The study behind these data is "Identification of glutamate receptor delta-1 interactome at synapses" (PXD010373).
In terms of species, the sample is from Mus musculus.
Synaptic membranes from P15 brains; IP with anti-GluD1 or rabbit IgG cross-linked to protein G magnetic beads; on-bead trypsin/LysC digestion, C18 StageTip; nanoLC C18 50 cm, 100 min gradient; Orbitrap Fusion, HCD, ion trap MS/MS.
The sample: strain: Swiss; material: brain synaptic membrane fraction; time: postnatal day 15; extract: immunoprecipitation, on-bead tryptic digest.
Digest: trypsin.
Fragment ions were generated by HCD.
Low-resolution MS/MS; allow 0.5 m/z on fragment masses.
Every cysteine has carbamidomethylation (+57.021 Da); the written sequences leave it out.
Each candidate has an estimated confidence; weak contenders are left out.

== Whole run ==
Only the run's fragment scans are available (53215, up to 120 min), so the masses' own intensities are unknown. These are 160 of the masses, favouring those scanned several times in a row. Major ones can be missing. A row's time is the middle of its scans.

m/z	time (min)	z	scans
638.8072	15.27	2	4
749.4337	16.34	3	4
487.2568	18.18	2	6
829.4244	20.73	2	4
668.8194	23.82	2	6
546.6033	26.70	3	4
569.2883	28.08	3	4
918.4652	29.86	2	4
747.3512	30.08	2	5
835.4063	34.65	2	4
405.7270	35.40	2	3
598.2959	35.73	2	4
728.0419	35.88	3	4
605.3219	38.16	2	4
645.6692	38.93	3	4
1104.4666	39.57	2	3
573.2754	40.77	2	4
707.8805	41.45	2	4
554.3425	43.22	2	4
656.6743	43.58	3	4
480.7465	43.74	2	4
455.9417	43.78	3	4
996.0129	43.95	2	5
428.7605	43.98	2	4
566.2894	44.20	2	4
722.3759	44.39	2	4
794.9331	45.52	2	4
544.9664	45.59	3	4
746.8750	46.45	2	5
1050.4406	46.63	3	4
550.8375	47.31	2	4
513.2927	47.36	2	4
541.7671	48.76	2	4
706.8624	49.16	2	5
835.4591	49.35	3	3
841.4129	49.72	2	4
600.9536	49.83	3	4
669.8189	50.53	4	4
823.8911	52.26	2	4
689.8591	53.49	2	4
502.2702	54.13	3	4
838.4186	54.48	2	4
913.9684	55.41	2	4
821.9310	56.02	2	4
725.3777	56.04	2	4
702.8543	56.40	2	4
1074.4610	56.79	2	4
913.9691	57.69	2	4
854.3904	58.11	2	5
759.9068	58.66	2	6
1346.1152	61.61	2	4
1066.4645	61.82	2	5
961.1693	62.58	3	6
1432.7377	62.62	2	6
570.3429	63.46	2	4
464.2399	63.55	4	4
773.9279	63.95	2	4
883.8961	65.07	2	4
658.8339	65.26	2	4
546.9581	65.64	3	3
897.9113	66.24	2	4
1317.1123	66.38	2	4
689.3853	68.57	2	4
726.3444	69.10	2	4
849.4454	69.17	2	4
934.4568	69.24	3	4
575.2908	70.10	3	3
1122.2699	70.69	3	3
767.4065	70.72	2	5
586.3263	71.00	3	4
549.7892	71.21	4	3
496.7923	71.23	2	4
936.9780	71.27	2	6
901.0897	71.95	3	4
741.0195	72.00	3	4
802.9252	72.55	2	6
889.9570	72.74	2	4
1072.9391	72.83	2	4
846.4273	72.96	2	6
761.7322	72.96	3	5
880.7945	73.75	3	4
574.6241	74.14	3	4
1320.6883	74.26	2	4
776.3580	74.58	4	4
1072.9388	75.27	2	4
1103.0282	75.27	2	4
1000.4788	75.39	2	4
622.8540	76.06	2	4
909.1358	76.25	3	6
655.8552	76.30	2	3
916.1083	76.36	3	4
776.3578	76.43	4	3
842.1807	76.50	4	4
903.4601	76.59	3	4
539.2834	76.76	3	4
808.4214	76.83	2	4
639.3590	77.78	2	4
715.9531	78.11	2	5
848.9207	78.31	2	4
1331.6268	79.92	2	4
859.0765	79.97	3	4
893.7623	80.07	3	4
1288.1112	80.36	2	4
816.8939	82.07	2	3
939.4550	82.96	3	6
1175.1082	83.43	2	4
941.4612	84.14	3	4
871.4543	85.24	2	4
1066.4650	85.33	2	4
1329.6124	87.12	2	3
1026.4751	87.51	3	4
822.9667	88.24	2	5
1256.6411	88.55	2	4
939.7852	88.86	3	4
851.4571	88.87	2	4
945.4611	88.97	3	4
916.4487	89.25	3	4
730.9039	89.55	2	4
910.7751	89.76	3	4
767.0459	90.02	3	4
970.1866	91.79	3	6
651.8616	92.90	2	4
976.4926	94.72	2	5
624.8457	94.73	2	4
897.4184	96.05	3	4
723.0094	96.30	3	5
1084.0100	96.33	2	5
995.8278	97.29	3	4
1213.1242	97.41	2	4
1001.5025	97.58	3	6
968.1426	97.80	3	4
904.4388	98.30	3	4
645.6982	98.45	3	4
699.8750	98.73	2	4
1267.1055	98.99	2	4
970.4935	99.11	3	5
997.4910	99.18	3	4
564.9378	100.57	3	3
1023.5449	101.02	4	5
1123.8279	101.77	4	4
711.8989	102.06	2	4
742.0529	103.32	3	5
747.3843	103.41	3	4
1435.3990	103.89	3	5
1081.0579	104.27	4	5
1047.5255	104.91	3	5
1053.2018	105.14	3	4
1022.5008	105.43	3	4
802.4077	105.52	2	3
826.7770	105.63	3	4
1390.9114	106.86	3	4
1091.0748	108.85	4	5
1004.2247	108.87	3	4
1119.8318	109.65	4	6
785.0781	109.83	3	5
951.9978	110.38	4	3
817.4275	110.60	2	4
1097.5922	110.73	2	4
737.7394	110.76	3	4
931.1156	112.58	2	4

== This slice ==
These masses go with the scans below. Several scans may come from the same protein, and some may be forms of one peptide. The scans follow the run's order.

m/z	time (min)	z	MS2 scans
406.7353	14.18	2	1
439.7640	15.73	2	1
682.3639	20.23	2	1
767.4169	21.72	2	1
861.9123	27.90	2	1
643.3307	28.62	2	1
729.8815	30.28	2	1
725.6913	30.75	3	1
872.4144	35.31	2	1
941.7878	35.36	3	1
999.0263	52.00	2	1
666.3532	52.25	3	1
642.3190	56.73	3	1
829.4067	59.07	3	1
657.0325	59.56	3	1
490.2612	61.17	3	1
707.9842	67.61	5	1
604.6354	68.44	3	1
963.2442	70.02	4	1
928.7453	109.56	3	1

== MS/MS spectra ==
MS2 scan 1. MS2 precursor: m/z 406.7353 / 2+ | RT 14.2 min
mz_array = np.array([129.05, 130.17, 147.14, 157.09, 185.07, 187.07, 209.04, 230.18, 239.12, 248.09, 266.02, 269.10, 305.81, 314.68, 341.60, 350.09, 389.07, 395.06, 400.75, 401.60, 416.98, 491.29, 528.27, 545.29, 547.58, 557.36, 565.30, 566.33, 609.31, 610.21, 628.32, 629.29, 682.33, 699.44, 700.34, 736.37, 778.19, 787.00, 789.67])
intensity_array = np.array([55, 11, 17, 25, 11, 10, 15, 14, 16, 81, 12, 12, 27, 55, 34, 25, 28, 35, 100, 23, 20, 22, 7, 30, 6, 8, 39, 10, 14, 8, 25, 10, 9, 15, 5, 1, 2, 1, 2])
Fragment ions: 248.09 [y2], 129.05 [y1-H2O], 314.68 [y5++], 565.30 [b5], 305.81 [y5-H2O++], 628.32 [y5], 157.09 [a2], 350.09 [y6++], 491.29 [y4], 147.14 [y1], 699.44 [y6], 230.18 [y2-H2O], 185.07 [b2], 629.29 [y5 iso1], 566.33 [b5 iso1], 682.33 [y6-NH3], 700.34 [y6 iso1]
Ranking:
- LAHKDTK (99%)
Source protein: Neurofibromin (Nf1, Q04690)

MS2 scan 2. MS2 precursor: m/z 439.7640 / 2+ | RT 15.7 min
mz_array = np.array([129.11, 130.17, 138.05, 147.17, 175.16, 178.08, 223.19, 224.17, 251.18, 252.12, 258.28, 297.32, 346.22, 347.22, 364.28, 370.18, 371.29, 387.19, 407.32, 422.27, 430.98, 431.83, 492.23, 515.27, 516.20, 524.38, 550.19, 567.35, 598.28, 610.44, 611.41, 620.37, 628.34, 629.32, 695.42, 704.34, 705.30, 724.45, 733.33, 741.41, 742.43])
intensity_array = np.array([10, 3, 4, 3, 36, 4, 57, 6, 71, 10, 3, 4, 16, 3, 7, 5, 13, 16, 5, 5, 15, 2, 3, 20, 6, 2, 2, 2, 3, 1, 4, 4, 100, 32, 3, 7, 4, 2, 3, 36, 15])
Fragment ions: 628.34 [y5], 251.18 [b2], 223.19 [a2], 741.41 [y6], 175.16 [y1], 629.32 [y5 iso1], 515.27 [y4], 387.19 [y3], 346.22 [b3-H2O], 430.98 [precursor-H2O++], 742.43 [y6 iso1], 371.29 [y6++], 704.34 [b6], 364.28 [b3], 516.20 [y4 iso1], 370.18 [y3-NH3], 611.41 [y5-NH3], 492.23 [b4], 258.28 [y4++], 724.45 [y6-NH3], 610.44 [y5-H2O]
Ranking:
- HLLKPDR (98%)
Source protein: Arf-GAP with GTPase, ANK repeat and PH domain-containing protein 2 (Agap2, Q3UHD9) (or a close relative)

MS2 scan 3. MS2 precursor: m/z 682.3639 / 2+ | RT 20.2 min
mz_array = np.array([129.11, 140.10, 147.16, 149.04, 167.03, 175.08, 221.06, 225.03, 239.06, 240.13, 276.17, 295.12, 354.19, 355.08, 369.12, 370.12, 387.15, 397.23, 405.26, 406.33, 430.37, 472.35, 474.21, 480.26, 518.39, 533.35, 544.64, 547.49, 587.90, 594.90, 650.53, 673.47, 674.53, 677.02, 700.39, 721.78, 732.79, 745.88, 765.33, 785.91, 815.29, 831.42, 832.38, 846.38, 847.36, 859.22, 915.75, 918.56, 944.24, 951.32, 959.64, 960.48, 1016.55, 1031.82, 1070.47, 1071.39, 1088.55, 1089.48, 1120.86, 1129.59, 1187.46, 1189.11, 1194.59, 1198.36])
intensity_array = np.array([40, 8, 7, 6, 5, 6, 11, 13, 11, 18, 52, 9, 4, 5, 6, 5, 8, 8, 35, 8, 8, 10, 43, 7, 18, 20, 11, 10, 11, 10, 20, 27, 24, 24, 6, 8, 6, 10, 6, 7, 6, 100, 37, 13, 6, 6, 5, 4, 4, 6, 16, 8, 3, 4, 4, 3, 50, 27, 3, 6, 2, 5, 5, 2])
Fragment ions: 831.42 [y7], 276.17 [y2 or b2], 1088.55 [y9], 832.38 [y7 iso1], 405.26 [y3 or b3], 673.47 [precursor-H2O++], 1089.48 [y9 iso1], 533.35 [b4], 518.39 [y4], 959.64 [y8 or b8], 846.38 [b7], 847.36 [b7 iso1], 175.08 [y1]
Ranking:
- FKEKPTDLETR (99%)
Source protein: Neurofibromin (Nf1, Q04690)

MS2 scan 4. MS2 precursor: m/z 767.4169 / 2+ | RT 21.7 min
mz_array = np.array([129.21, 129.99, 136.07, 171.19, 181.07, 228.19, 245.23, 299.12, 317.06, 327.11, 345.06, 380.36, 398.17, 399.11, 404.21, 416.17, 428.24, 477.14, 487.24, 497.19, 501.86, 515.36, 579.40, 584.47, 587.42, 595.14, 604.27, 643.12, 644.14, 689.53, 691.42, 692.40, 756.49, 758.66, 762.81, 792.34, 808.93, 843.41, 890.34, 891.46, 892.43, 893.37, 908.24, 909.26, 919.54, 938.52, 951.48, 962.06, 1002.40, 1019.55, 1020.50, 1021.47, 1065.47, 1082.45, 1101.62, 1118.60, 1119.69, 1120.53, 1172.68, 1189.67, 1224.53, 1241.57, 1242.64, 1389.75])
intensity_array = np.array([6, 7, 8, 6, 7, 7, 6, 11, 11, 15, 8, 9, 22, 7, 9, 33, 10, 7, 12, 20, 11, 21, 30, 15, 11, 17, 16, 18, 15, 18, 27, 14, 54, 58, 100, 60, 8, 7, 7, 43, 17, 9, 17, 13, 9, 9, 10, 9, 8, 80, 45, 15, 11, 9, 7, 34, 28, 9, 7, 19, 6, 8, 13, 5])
Fragment ions: 1019.55 [y9], 792.34 [y7], 758.66 [precursor-H2O++], 1020.50 [y9 iso1], 891.46 [y8], 1118.60 [y10], 416.17 [b5], 1119.69 [y10 iso1], 691.42 [y6], 398.17 [b5-H2O], 515.36 [b6], 497.19 [b6-H2O], 1189.67 [y11], 689.53 [y13++], 892.43 [y8 iso1], 604.27 [y5], 327.11 [b4-H2O], 692.40 [y6 iso1], 487.24 [a6], 404.21 [y3], 345.06 [b4], 1101.62 [y10-NH3], 1172.68 [y11-NH3], 399.11 [b5-H2O iso1], 843.41 [b9], 129.99 [y1-NH3]
Ranking:
- VGSTAVQVTSAERTK (99%)
Source protein: Neurofibromin (Nf1, Q04690)

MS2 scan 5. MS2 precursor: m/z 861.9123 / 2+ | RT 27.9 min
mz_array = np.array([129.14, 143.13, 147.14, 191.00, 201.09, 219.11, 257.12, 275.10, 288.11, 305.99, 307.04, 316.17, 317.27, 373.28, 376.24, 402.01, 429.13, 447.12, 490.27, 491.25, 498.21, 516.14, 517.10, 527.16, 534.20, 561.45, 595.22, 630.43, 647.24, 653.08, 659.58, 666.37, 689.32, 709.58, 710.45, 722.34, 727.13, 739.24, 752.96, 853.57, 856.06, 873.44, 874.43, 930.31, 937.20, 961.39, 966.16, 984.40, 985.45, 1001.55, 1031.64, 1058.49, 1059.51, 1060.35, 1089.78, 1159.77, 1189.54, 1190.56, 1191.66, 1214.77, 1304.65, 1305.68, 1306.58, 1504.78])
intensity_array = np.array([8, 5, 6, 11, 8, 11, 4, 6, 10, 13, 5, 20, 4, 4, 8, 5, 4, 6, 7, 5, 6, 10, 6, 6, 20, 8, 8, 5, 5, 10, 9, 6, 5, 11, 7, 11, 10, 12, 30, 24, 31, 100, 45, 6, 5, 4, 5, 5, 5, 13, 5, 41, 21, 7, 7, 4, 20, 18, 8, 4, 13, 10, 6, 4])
Fragment ions: 873.44 [y8], 874.43 [y8 iso1], 1058.49 [y10], 752.96 [y14++], 1059.51 [y10 iso1], 534.20 [b5], 1189.54 [y11], 1190.56 [y11 iso1], 1001.55 [y9], 305.99 [b3], 1304.65 [y12], 722.34 [b7], 219.11 [b2], 709.58 [y13++], 191.00 [a2], 1305.68 [y12 iso1], 288.11 [b3-H2O], 516.14 [b5-H2O], 653.08 [y12++], 376.24 [y3], 595.22 [y11++], 129.14 [y1-H2O], 201.09 [b2-H2O], 561.45 [y5], 490.27 [y4], 147.14 [y1], 275.10 [y2], 930.31 [b9-NH3], 689.32 [y6], 984.40 [y9-NH3], 647.24 [b6-H2O], 1504.78 [y14], 257.12 [y2-H2O]
Ranking:
- SMSLDMGQPSQANTKK (99%)
Source protein: Neurofibromin (Nf1, Q04690)

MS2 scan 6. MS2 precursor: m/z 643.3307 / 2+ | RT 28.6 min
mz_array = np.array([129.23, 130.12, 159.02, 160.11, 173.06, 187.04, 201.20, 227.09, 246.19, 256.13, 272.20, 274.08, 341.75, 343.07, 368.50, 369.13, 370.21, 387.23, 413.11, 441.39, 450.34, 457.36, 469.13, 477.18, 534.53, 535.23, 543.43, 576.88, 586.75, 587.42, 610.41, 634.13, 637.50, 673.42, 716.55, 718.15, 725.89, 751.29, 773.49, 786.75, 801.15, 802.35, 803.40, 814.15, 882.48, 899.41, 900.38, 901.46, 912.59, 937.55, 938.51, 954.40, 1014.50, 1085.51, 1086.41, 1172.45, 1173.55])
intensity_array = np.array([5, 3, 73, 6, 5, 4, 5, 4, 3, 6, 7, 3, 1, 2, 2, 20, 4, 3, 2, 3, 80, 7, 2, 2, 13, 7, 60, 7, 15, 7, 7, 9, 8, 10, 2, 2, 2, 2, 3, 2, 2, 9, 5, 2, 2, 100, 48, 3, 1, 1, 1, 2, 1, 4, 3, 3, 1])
Fragment ions: 899.41 [y8], 450.34 [y8++], 159.02 [Imm-W], 543.43 [y9++], 900.38 [y8 iso1], 369.13 [b3-H2O], 586.75 [y10++], 534.53 [y9-H2O++], 673.42 [y6], 634.13 [precursor-H2O++], 802.35 [y7], 457.36 [y4], 272.20 [y2], 201.20 [b2], 803.40 [y7 iso1], 1085.51 [y9], 1086.41 [y9 iso1], 387.23 [b3], 882.48 [y8-NH3], 1014.50 [b9]
Ranking:
- LSWPESEGKPR (99%)
Source protein: Arf-GAP with GTPase, ANK repeat and PH domain-containing protein 2 (Agap2, Q3UHD9)

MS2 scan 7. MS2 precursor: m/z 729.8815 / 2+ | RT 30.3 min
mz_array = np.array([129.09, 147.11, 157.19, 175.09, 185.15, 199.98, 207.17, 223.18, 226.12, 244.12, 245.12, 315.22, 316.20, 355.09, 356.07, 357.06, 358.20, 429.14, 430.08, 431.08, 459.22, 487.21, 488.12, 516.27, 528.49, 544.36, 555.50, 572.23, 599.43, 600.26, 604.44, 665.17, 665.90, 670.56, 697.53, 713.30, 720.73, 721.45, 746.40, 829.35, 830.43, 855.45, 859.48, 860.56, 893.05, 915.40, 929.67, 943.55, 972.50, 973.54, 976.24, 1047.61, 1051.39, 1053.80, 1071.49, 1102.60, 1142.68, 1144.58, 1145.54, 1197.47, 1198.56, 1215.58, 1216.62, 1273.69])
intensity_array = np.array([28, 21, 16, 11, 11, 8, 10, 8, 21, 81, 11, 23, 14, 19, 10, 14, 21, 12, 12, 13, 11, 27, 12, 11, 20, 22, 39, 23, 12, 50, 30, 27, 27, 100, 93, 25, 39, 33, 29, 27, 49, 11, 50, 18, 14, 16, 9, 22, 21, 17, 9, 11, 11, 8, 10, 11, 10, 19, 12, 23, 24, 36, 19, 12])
Fragment ions: 244.12 [y2], 859.48 [y8], 600.26 [b5], 555.50 [y10++], 720.73 [precursor-H2O++], 1215.58 [b11], 746.40 [y7], 129.09 [y1-H2O], 487.21 [b4], 713.30 [b6], 1198.56 [b11-NH3], 572.23 [a5], 315.22 [y3], 544.36 [y5], 972.50 [y9], 226.12 [y2-H2O], 147.11 [y1], 1216.62 [b11 iso1], 1144.58 [b10], 860.56 [y8 iso1], 915.40 [b8], 488.12 [b4 iso1], 1145.54 [b10 iso1], 459.22 [a4], 207.17 [a2]
Ranking:
- SFDHLISDTKAPK (99%)
Source protein: Neurofibromin (Nf1, Q04690)

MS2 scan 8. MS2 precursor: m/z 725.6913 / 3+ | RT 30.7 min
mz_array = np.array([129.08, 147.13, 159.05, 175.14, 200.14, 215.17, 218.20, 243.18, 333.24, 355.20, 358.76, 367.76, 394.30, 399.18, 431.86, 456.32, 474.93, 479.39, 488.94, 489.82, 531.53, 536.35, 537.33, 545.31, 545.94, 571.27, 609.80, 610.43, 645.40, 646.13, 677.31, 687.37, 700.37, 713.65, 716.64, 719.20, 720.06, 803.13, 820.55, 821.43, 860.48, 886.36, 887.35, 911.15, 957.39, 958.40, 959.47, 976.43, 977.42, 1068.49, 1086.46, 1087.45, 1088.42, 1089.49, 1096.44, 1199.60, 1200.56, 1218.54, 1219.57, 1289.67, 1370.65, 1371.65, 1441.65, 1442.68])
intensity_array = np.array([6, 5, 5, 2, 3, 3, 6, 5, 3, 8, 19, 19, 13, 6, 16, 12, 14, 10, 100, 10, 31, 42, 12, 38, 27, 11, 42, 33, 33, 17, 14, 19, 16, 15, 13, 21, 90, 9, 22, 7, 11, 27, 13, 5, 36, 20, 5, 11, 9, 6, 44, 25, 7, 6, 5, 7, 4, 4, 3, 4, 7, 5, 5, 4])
Fragment ions: 488.94 [b9++], 720.06 [precursor-H2O+++], 1086.46 [y9], 536.35 [b4], 609.80 [b11++], 545.31 [b10++], 957.39 [y8], 645.40 [b12++], 886.36 [y7], 1087.45 [y9 iso1], 820.55 [y15++], 958.40 [y8 iso1], 367.76 [b6++], 431.86 [b8++], 700.37 [y6], 887.35 [y7 iso1], 537.33 [b4 iso1], 456.32 [y4], 860.48 [b15++], 571.27 [y5], 976.43 [b9], 479.39 [y8++], 803.13 [b14++], 977.42 [b9 iso1], 355.20 [y3], 1199.60 [y10], 1370.65 [y12], 1068.49 [y9-H2O], 218.20 [y2], 399.18 [b3], 1441.65 [y13], 159.05 [Imm-W], 911.15 [b16++], 1371.65 [y12 iso1], 147.13 [y1], 1289.67 [b12], 1442.68 [y13 iso1], 1218.54 [b11], 1219.57 [b11 iso1]
Ranking:
- RIEHPTAGNIEAWEDTHAK (99%)
Source protein: Neurofibromin (Nf1, Q04690)

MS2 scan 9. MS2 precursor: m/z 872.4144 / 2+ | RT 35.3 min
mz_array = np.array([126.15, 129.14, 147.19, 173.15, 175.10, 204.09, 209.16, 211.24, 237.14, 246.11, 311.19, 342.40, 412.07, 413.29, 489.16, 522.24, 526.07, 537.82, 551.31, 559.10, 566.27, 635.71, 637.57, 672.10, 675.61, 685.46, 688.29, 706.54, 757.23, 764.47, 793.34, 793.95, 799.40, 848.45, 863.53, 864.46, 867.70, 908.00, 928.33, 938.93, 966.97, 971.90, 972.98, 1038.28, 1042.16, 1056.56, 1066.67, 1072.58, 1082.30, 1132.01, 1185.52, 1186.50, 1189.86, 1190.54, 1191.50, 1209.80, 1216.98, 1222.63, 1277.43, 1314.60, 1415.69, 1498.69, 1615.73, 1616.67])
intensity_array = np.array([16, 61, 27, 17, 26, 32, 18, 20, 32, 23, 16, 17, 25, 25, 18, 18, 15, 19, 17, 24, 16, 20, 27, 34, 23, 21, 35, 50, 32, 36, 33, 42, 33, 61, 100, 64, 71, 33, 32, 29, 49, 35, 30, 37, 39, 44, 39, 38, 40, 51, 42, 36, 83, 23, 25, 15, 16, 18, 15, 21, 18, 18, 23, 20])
Fragment ions: 863.53 [precursor-H2O++], 1056.56 [y8], 1185.52 [y9], 1186.50 [y9 iso1], 688.29 [b6], 928.33 [y7], 637.57 [y5], 175.10 [y1], 413.29 [b4-NH3], 412.07 [b4-H2O], 559.10 [b5], 1615.73 [y13], 246.11 [y2], 685.46 [b11++], 1314.60 [y10], 1616.67 [y13 iso1], 522.24 [y4], 1415.69 [y11], 1222.63 [b10], 1498.69 [b12], 311.19 [b3-H2O]
Ranking:
- KSLTEEQYQDFEAR (99%)
Source protein: Probable phospholipid-transporting ATPase IIA (Atp9a, O70228)

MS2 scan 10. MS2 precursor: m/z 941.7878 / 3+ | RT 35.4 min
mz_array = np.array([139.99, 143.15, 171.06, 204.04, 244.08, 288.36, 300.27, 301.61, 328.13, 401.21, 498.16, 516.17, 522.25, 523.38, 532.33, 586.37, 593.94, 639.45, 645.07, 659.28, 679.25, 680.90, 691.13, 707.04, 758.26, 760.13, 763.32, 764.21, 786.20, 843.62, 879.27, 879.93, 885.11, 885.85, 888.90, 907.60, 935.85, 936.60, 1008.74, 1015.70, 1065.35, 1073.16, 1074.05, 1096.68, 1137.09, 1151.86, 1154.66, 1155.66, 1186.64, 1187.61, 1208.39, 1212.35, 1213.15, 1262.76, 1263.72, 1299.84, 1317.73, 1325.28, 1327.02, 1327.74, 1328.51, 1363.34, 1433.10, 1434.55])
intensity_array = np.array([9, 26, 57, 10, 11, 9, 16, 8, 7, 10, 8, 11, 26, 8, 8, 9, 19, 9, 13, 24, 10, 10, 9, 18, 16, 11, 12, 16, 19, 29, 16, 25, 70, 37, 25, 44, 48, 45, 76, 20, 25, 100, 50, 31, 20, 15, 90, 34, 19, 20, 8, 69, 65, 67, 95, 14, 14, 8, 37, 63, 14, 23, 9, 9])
Fragment ions: 1073.16 [y18++], 1154.66 [y19++], 1008.74 [y17++], 885.11 [y22+++], 1212.35 [y20++], 1262.76 [y21++], 171.06 [b2], 935.85 [precursor-H2O+++], 907.60 [y15++], 1327.02 [y22++], 143.15 [a2], 522.25 [y4], 659.28 [y5], 593.94 [y10++], 1186.64 [y10], 300.27 [b3], 1151.86 [b20++], 1299.84 [y11], 763.32 [b13++], 516.17 [b5], 679.25 [b6], 401.21 [b4], 288.36 [y2], 1325.28 [b23++], 523.38 [y4 iso1], 498.16 [b5-H2O]
Ranking:
- VAETDYEMAETQRIPSSQQHPHLR (99%)
Source protein: a variant or close relative of Neurofibromin (Nf1, Q04690)

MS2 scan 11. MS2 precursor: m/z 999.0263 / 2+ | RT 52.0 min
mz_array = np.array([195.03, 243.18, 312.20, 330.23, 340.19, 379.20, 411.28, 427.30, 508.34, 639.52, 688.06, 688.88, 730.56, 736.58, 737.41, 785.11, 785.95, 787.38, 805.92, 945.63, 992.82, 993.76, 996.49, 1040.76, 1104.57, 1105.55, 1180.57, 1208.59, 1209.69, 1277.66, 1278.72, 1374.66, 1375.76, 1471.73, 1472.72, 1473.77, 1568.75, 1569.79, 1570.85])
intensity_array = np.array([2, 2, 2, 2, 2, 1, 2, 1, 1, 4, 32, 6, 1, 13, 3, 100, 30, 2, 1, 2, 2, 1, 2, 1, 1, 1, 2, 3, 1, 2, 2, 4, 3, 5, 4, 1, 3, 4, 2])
Fragment ions: 785.11 [y18++], 688.06 [y16++], 736.58 [y17++], 1471.73 [y17], 1374.66 [y16], 1472.72 [y17 iso1], 639.52 [y15++], 1569.79 [a18], 1568.75 [y18], 1375.76 [y16 iso1], 312.20 [b3-H2O], 411.28 [b4-H2O], 1277.66 [y15], 1278.72 [y15 iso1]
Ranking:
- LESVPPPPPSPSAAAAGAPGAR (90%)
Source protein: Arf-GAP with GTPase, ANK repeat and PH domain-containing protein 2 (Agap2, Q3UHD9)

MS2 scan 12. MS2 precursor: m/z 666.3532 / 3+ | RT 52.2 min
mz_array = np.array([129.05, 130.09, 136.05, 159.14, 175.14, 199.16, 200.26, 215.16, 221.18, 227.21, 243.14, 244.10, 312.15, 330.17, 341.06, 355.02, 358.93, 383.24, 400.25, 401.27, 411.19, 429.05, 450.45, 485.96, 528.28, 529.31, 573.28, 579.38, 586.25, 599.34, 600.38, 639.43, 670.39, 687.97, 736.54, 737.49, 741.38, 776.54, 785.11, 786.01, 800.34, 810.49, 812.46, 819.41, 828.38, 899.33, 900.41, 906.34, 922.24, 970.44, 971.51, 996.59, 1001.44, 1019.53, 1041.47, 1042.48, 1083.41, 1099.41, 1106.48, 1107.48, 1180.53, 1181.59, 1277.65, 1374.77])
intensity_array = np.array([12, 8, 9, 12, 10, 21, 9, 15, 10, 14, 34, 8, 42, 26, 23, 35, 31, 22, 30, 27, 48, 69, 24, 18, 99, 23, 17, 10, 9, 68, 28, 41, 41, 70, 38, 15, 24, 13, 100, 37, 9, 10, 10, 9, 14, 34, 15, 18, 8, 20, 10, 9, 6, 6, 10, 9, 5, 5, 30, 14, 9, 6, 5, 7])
The same neutral mass as scan 11, at another charge and at about the same time. Recurring here: scan 11's y15, y15++, y16, y16++, y17++ and y18++.
Fragment ions: 785.11 [y18++], 528.28 [y6], 687.97 [y16++], 599.34 [y7], 411.19 [b4-H2O], 312.15 [b3-H2O or b6++], 670.39 [y8], 639.43 [y15++], 736.54 [y17++], 243.14 [b2], 899.33 [y11], 400.25 [y4], 600.38 [y7 iso1], 330.17 [b3], 450.45 [y11++], 741.38 [y9], 529.31 [y6 iso1], 383.24 [y4-NH3], 900.41 [y11 iso1], 215.16 [a2], 175.14 [y1], 812.46 [y10], 1180.53 [y14], 996.59 [y12], 1374.77 [y16], 1181.59 [y14 iso1], 1001.44 [b10], 1083.41 [y13], 1277.65 [y15]
Ranking:
- LESVPPPPPSPSAAAAGAPGAR (99%)
Source protein: Arf-GAP with GTPase, ANK repeat and PH domain-containing protein 2 (Agap2, Q3UHD9)

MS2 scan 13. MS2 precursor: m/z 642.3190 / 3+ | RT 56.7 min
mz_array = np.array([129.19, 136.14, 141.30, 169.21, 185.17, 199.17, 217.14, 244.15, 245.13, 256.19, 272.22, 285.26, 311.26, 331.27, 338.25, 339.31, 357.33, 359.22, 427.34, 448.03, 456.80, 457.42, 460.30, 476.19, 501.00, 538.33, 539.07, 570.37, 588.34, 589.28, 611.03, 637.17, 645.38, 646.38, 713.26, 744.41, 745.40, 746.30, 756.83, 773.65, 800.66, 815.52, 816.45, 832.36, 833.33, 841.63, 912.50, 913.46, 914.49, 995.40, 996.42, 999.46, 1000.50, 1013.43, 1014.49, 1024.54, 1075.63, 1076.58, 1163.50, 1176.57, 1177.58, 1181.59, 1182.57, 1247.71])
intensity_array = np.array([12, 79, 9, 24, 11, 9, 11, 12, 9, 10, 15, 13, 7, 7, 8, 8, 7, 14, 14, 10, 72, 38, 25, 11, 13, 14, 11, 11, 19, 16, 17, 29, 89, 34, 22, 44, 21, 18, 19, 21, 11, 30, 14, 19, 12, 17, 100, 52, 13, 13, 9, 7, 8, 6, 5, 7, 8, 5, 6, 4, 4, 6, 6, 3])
Fragment ions: 912.50 [y9], 645.38 [y6], 136.14 [Imm-Y], 456.80 [y9++], 913.46 [y9 iso1], 744.41 [y7], 646.38 [y6 iso1], 815.52 [y8], 460.30 [y4], 745.40 [y7 iso1], 588.34 [y5], 272.22 [y2], 538.33 [y10++], 359.22 [y3], 816.45 [y8 iso1], 476.19 [b5-H2O], 570.37 [y5-H2O], 256.19 [b3-H2O], 1075.63 [y10], 331.27 [b4], 1013.43 [b10], 1163.50 [b12-H2O], 1181.59 [b12], 1076.58 [y10 iso1], 1014.49 [b10 iso1], 1176.57 [y11], 1177.58 [y11 iso1], 1247.71 [y12]
Ranking:
- GSEGYLAATYPAVGQTSPR (99%)
Source protein: Neurofibromin (Nf1, Q04690)

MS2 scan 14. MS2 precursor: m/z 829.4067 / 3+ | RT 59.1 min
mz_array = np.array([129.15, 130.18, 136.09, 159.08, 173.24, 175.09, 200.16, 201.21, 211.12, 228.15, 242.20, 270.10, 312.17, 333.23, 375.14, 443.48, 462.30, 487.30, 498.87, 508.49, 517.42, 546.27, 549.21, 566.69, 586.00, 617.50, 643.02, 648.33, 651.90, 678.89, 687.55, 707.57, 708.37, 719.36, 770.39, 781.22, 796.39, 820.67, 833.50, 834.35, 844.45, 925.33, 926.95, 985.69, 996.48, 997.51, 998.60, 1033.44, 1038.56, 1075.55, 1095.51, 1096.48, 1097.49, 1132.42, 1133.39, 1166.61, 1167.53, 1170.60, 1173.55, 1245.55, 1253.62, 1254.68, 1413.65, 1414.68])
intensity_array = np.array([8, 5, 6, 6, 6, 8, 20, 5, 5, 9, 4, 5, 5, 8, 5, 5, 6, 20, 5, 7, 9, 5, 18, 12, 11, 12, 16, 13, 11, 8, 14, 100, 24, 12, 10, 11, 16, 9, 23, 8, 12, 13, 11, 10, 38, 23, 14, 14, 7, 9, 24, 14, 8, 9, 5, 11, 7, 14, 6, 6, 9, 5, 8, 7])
Fragment ions: 996.48 [y9], 1095.51 [y10], 997.51 [y9 iso1], 833.50 [y8], 200.16 [a2], 549.21 [y5], 687.55 [b14-H2O++], 1033.44 [b10], 1096.48 [y10 iso1], 648.33 [y6], 566.69 [b11++], 617.50 [b12++], 719.36 [y7], 651.90 [b13-H2O++], 1166.61 [y11], 517.42 [b10++], 1132.42 [b11], 228.15 [b2], 1253.62 [y12], 834.35 [y8 iso1], 333.23 [y3], 175.09 [y1], 1167.53 [y11 iso1], 136.09 [Imm-Y], 462.30 [y4], 1133.39 [b11 iso1], 211.12 [b2-NH3], 498.87 [y9++], 1254.68 [y12 iso1]
Ranking:
- NIKESASSSEVTSAVYNAVSEGTR (99%)
Source protein: Zinc transporter ZIP6 (Slc39a6, Q8C145)

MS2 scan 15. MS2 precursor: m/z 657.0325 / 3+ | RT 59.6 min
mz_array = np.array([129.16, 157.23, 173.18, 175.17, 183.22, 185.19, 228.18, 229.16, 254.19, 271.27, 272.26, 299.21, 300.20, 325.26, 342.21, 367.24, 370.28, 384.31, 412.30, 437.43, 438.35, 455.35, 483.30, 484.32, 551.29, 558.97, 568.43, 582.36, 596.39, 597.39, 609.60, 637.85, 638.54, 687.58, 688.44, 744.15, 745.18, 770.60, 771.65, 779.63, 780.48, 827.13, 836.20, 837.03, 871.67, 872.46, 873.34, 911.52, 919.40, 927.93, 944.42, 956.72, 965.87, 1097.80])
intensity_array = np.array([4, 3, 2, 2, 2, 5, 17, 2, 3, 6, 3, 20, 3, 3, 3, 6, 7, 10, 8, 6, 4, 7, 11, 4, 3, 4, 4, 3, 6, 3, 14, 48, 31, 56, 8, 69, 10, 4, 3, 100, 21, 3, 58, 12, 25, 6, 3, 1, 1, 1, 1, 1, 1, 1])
Fragment ions: 779.63 [y15++], 744.15 [y14++], 836.20 [y16++], 687.58 [y13++], 637.85 [y12++], 871.67 [y17++], 299.21 [b4], 228.18 [b3], 609.60 [y11++], 483.30 [b6], 384.31 [a5], 412.30 [b5], 455.35 [a6], 437.43 [y8++], 596.39 [b7], 568.43 [a7], 770.60 [y15-H2O++], 558.97 [y10++], 484.32 [b6 iso1], 342.21 [y3-NH3], 157.23 [y1-H2O], 827.13 [y16-H2O++], 254.19 [y2-H2O], 597.39 [b7 iso1], 175.17 [y1]
Ranking:
- GGLALALVGTQDRISASSPR (99%)
Source protein: Arf-GAP with GTPase, ANK repeat and PH domain-containing protein 2 (Agap2, Q3UHD9)

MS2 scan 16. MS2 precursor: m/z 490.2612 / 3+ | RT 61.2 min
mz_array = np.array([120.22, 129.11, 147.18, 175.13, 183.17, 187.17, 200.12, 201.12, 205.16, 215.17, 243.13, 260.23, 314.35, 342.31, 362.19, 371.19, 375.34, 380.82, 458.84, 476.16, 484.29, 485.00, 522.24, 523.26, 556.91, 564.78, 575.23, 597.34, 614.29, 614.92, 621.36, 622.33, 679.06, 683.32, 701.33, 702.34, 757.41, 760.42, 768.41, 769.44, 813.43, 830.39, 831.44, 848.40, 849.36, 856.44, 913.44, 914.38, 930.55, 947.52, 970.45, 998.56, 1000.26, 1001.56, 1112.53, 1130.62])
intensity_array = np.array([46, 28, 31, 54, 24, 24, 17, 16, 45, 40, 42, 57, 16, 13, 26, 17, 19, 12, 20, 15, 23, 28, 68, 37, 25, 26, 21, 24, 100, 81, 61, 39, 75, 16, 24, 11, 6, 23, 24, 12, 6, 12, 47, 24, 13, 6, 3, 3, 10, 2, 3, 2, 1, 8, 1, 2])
Fragment ions: 614.29 [b5], 522.24 [y4], 621.36 [y5], 260.23 [y2], 120.22 [Imm-F], 243.13 [y2-NH3], 147.18 [y1], 129.11 [y1-H2O], 768.41 [y6], 848.40 [b7], 597.34 [y10-H2O++ or b5-NH3], 701.33 [b6], 484.29 [precursor-H2O+++], 375.34 [y3], 371.19 [b3], 683.32 [b6-H2O], 342.31 [b6-H2O++], 849.36 [b7 iso1], 830.39 [b7-H2O], 769.44 [y6 iso1], 702.34 [b6 iso1], 970.45 [y8], 947.52 [b8]
Ranking:
- KELQDSFVFDIK (99%)
Source protein: GRB2-associated-binding protein 2 (Gab2, Q9Z1S8)

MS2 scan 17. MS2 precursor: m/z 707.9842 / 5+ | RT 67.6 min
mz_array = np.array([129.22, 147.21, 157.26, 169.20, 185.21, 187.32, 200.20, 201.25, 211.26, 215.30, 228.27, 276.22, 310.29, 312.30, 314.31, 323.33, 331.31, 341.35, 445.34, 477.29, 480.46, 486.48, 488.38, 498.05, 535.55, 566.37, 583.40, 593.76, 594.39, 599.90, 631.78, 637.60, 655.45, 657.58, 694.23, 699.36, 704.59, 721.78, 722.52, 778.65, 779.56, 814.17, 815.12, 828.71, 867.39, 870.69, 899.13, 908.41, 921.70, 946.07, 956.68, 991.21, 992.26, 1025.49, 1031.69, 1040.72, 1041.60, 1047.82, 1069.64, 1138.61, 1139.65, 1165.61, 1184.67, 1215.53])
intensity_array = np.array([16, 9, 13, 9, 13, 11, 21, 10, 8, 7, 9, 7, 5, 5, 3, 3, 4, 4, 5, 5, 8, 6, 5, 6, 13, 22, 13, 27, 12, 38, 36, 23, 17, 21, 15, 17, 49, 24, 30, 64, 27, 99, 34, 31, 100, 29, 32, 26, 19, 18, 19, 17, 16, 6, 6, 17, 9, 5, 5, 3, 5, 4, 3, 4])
Fragment ions: 814.17 [y14++], 778.65 [y13++], 704.59 [precursor-H2O^5], 599.90 [b16+++], 899.13 [b16++], 828.71 [y7], 870.69 [y15++], 637.60 [b17+++], 657.58 [y11++], 956.68 [y8 or y17++], 1040.72 [y19++], 991.21 [b18++], 129.22 [y1-H2O], 694.23 [y19+++], 535.55 [y9++ or b9-H2O++], 185.21 [b2], 147.21 [y1], 480.46 [b8++], 445.34 [y4], 1047.82 [b19++], 1215.53 [b10], 331.31 [y3], 1184.67 [y10]
Ranking:
- LAEHIEHEQQKLPAATLALEEDLKVFHNALK (99%)
Source protein: Neurofibromin (Nf1, Q04690)

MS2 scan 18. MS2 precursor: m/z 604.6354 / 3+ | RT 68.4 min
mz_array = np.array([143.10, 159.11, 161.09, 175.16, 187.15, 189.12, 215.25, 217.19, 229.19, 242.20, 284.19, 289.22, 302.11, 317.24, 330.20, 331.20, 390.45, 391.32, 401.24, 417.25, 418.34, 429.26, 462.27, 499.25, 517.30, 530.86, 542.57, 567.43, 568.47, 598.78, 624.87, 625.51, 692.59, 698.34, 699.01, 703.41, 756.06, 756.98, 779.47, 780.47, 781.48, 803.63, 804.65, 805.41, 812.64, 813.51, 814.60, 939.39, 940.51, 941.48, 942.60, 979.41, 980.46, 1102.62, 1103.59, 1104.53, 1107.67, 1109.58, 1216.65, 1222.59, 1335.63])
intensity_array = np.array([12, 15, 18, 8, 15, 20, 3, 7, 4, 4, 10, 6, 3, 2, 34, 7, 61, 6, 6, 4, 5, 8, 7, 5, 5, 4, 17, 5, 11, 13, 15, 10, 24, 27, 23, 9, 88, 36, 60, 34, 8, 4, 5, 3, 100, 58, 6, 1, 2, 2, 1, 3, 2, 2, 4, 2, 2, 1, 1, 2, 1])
Fragment ions: 812.64 [y13++], 756.06 [y12++], 698.34 [y11++ or b12++], 189.12 [b2], 161.09 [a2], 624.87 [y10++], 598.78 [precursor-H2O+++], 568.47 [y9++], 284.19 [b3-H2O], 703.41 [y6], 175.16 [y1], 289.22 [y2], 401.24 [y3-NH3], 499.25 [y4-H2O], 517.30 [y4], 418.34 [y3], 803.63 [y13-H2O++], 302.11 [b3], 979.41 [y8], 1109.58 [b9]
Ranking:
- STLDFIRFEGEVENR (99%)
Source protein: A-kinase anchoring protein 17A (Akap17a, A0AAA9WW07)

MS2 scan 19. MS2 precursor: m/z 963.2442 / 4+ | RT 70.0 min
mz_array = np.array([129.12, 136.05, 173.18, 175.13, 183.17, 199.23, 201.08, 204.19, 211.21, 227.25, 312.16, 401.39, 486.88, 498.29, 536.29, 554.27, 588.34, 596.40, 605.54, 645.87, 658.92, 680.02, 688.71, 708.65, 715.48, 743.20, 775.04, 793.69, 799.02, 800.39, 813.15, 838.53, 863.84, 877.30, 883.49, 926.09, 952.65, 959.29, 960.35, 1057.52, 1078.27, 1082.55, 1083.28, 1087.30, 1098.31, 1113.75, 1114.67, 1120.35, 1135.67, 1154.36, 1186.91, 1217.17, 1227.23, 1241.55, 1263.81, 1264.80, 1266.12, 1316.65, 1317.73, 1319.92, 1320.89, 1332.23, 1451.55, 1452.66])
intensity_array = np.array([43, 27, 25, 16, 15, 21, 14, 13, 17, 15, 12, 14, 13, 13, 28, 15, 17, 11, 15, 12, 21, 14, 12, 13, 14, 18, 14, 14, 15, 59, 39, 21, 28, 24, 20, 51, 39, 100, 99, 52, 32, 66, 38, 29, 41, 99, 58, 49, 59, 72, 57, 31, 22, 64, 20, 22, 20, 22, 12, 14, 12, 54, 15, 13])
Fragment ions: 1113.75 [y19++], 1082.55 [y28+++], 1186.91 [y31+++], 1120.35 [y29+++], 1098.31 [y9], 136.05 [Imm-Y], 1316.65 [b23-H2O++], 1263.81 [y21++], 588.34 [b5-NH3], 175.13 [y1], 605.54 [b5], 201.08 [y3++], 401.39 [y3], 498.29 [y4-H2O]
Ranking:
- KYVTLSSNGFLLYHPSINDYIHSTHGKEMDLLR with an M+1 precursor (55%)
Source protein: Arf-GAP with GTPase, ANK repeat and PH domain-containing protein 2 (Agap2, Q3UHD9), if the peptide is right

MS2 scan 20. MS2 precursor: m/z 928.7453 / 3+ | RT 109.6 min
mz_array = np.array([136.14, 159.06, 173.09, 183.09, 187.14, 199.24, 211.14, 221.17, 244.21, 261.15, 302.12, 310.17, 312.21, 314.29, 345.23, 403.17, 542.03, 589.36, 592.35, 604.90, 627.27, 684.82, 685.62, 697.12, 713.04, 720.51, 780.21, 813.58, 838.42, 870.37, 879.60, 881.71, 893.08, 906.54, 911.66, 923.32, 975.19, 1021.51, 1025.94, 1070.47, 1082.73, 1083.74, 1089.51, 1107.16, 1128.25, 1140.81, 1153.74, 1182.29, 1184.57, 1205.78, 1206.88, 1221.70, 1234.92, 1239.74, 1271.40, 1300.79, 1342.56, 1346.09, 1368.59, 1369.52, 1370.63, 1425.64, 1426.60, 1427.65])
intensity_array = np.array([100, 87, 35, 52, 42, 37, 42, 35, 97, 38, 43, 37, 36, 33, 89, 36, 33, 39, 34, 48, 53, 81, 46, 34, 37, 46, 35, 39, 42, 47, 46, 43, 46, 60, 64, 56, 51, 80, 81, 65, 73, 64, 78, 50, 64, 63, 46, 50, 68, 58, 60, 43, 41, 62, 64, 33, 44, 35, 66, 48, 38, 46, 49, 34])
Fragment ions: 136.14 [Imm-Y], 244.21 [y2], 345.23 [y3], 159.06 [Imm-W], 684.82 [y11++], 1021.51 [y8], 1184.57 [y9], 1368.59 [y11], 1271.40 [b21++ or y10], 906.54 [y7], 1426.60 [y12 iso1], 1369.52 [y11 iso1], 1425.64 [y12], 720.51 [y6], 302.12 [b2], 589.36 [y5]
Ranking:
- WDYYTEETLSAGPSYDWMMLTPK (99%)
Source protein: Myotubularin-related protein 13 (Sbf2, E9PXF8)

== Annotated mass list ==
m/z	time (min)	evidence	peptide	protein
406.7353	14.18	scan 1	LAHKDTK	Nf1
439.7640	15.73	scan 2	HLLKPDR	Agap2 (or a close relative)
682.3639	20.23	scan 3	FKEKPTDLETR	Nf1
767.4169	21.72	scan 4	VGSTAVQVTSAERTK	Nf1
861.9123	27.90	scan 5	SMSLDMGQPSQANTKK	Nf1
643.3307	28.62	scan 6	LSWPESEGKPR	Agap2
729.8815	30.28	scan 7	SFDHLISDTKAPK	Nf1
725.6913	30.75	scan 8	RIEHPTAGNIEAWEDTHAK	Nf1
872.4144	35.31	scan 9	KSLTEEQYQDFEAR	Atp9a
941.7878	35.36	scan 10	VAETDYEMAETQRIPSSQQHPHLR	a variant or close relative of Nf1
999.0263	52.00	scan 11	LESVPPPPPSPSAAAAGAPGAR	Agap2
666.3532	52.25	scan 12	LESVPPPPPSPSAAAAGAPGAR	Agap2
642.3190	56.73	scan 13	GSEGYLAATYPAVGQTSPR	Nf1
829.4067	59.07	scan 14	NIKESASSSEVTSAVYNAVSEGTR	Slc39a6
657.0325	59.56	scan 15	GGLALALVGTQDRISASSPR	Agap2
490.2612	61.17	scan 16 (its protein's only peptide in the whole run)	KELQDSFVFDIK	Gab2 (rests on one peptide)
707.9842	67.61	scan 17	LAEHIEHEQQKLPAATLALEEDLKVFHNALK	Nf1
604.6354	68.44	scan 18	STLDFIRFEGEVENR	Akap17a
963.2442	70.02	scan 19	KYVTLSSNGFLLYHPSINDYIHSTHGKEMDLLR with an M+1 precursor (uncertain)	Agap2, if the peptide is right
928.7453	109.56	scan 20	WDYYTEETLSAGPSYDWMMLTPK	Sbf2

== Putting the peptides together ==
- Scans 1, 3, 4, 5, 7, 8, 10, 13 and 17: 9 peptides of Neurofibromin (Nf1, Q04690) or of its close relatives.
- Scans 2, 6, 11, 12 and 15: 4 peptides of Arf-GAP with GTPase, ANK repeat and PH domain-containing protein 2 (Agap2, Q3UHD9). These scans cover residues 24-45, 210-220, 500-519 and 789-795 of its 1186 residues. 1 of the peptides could also come from a close relative. Scan 19 may belong here too.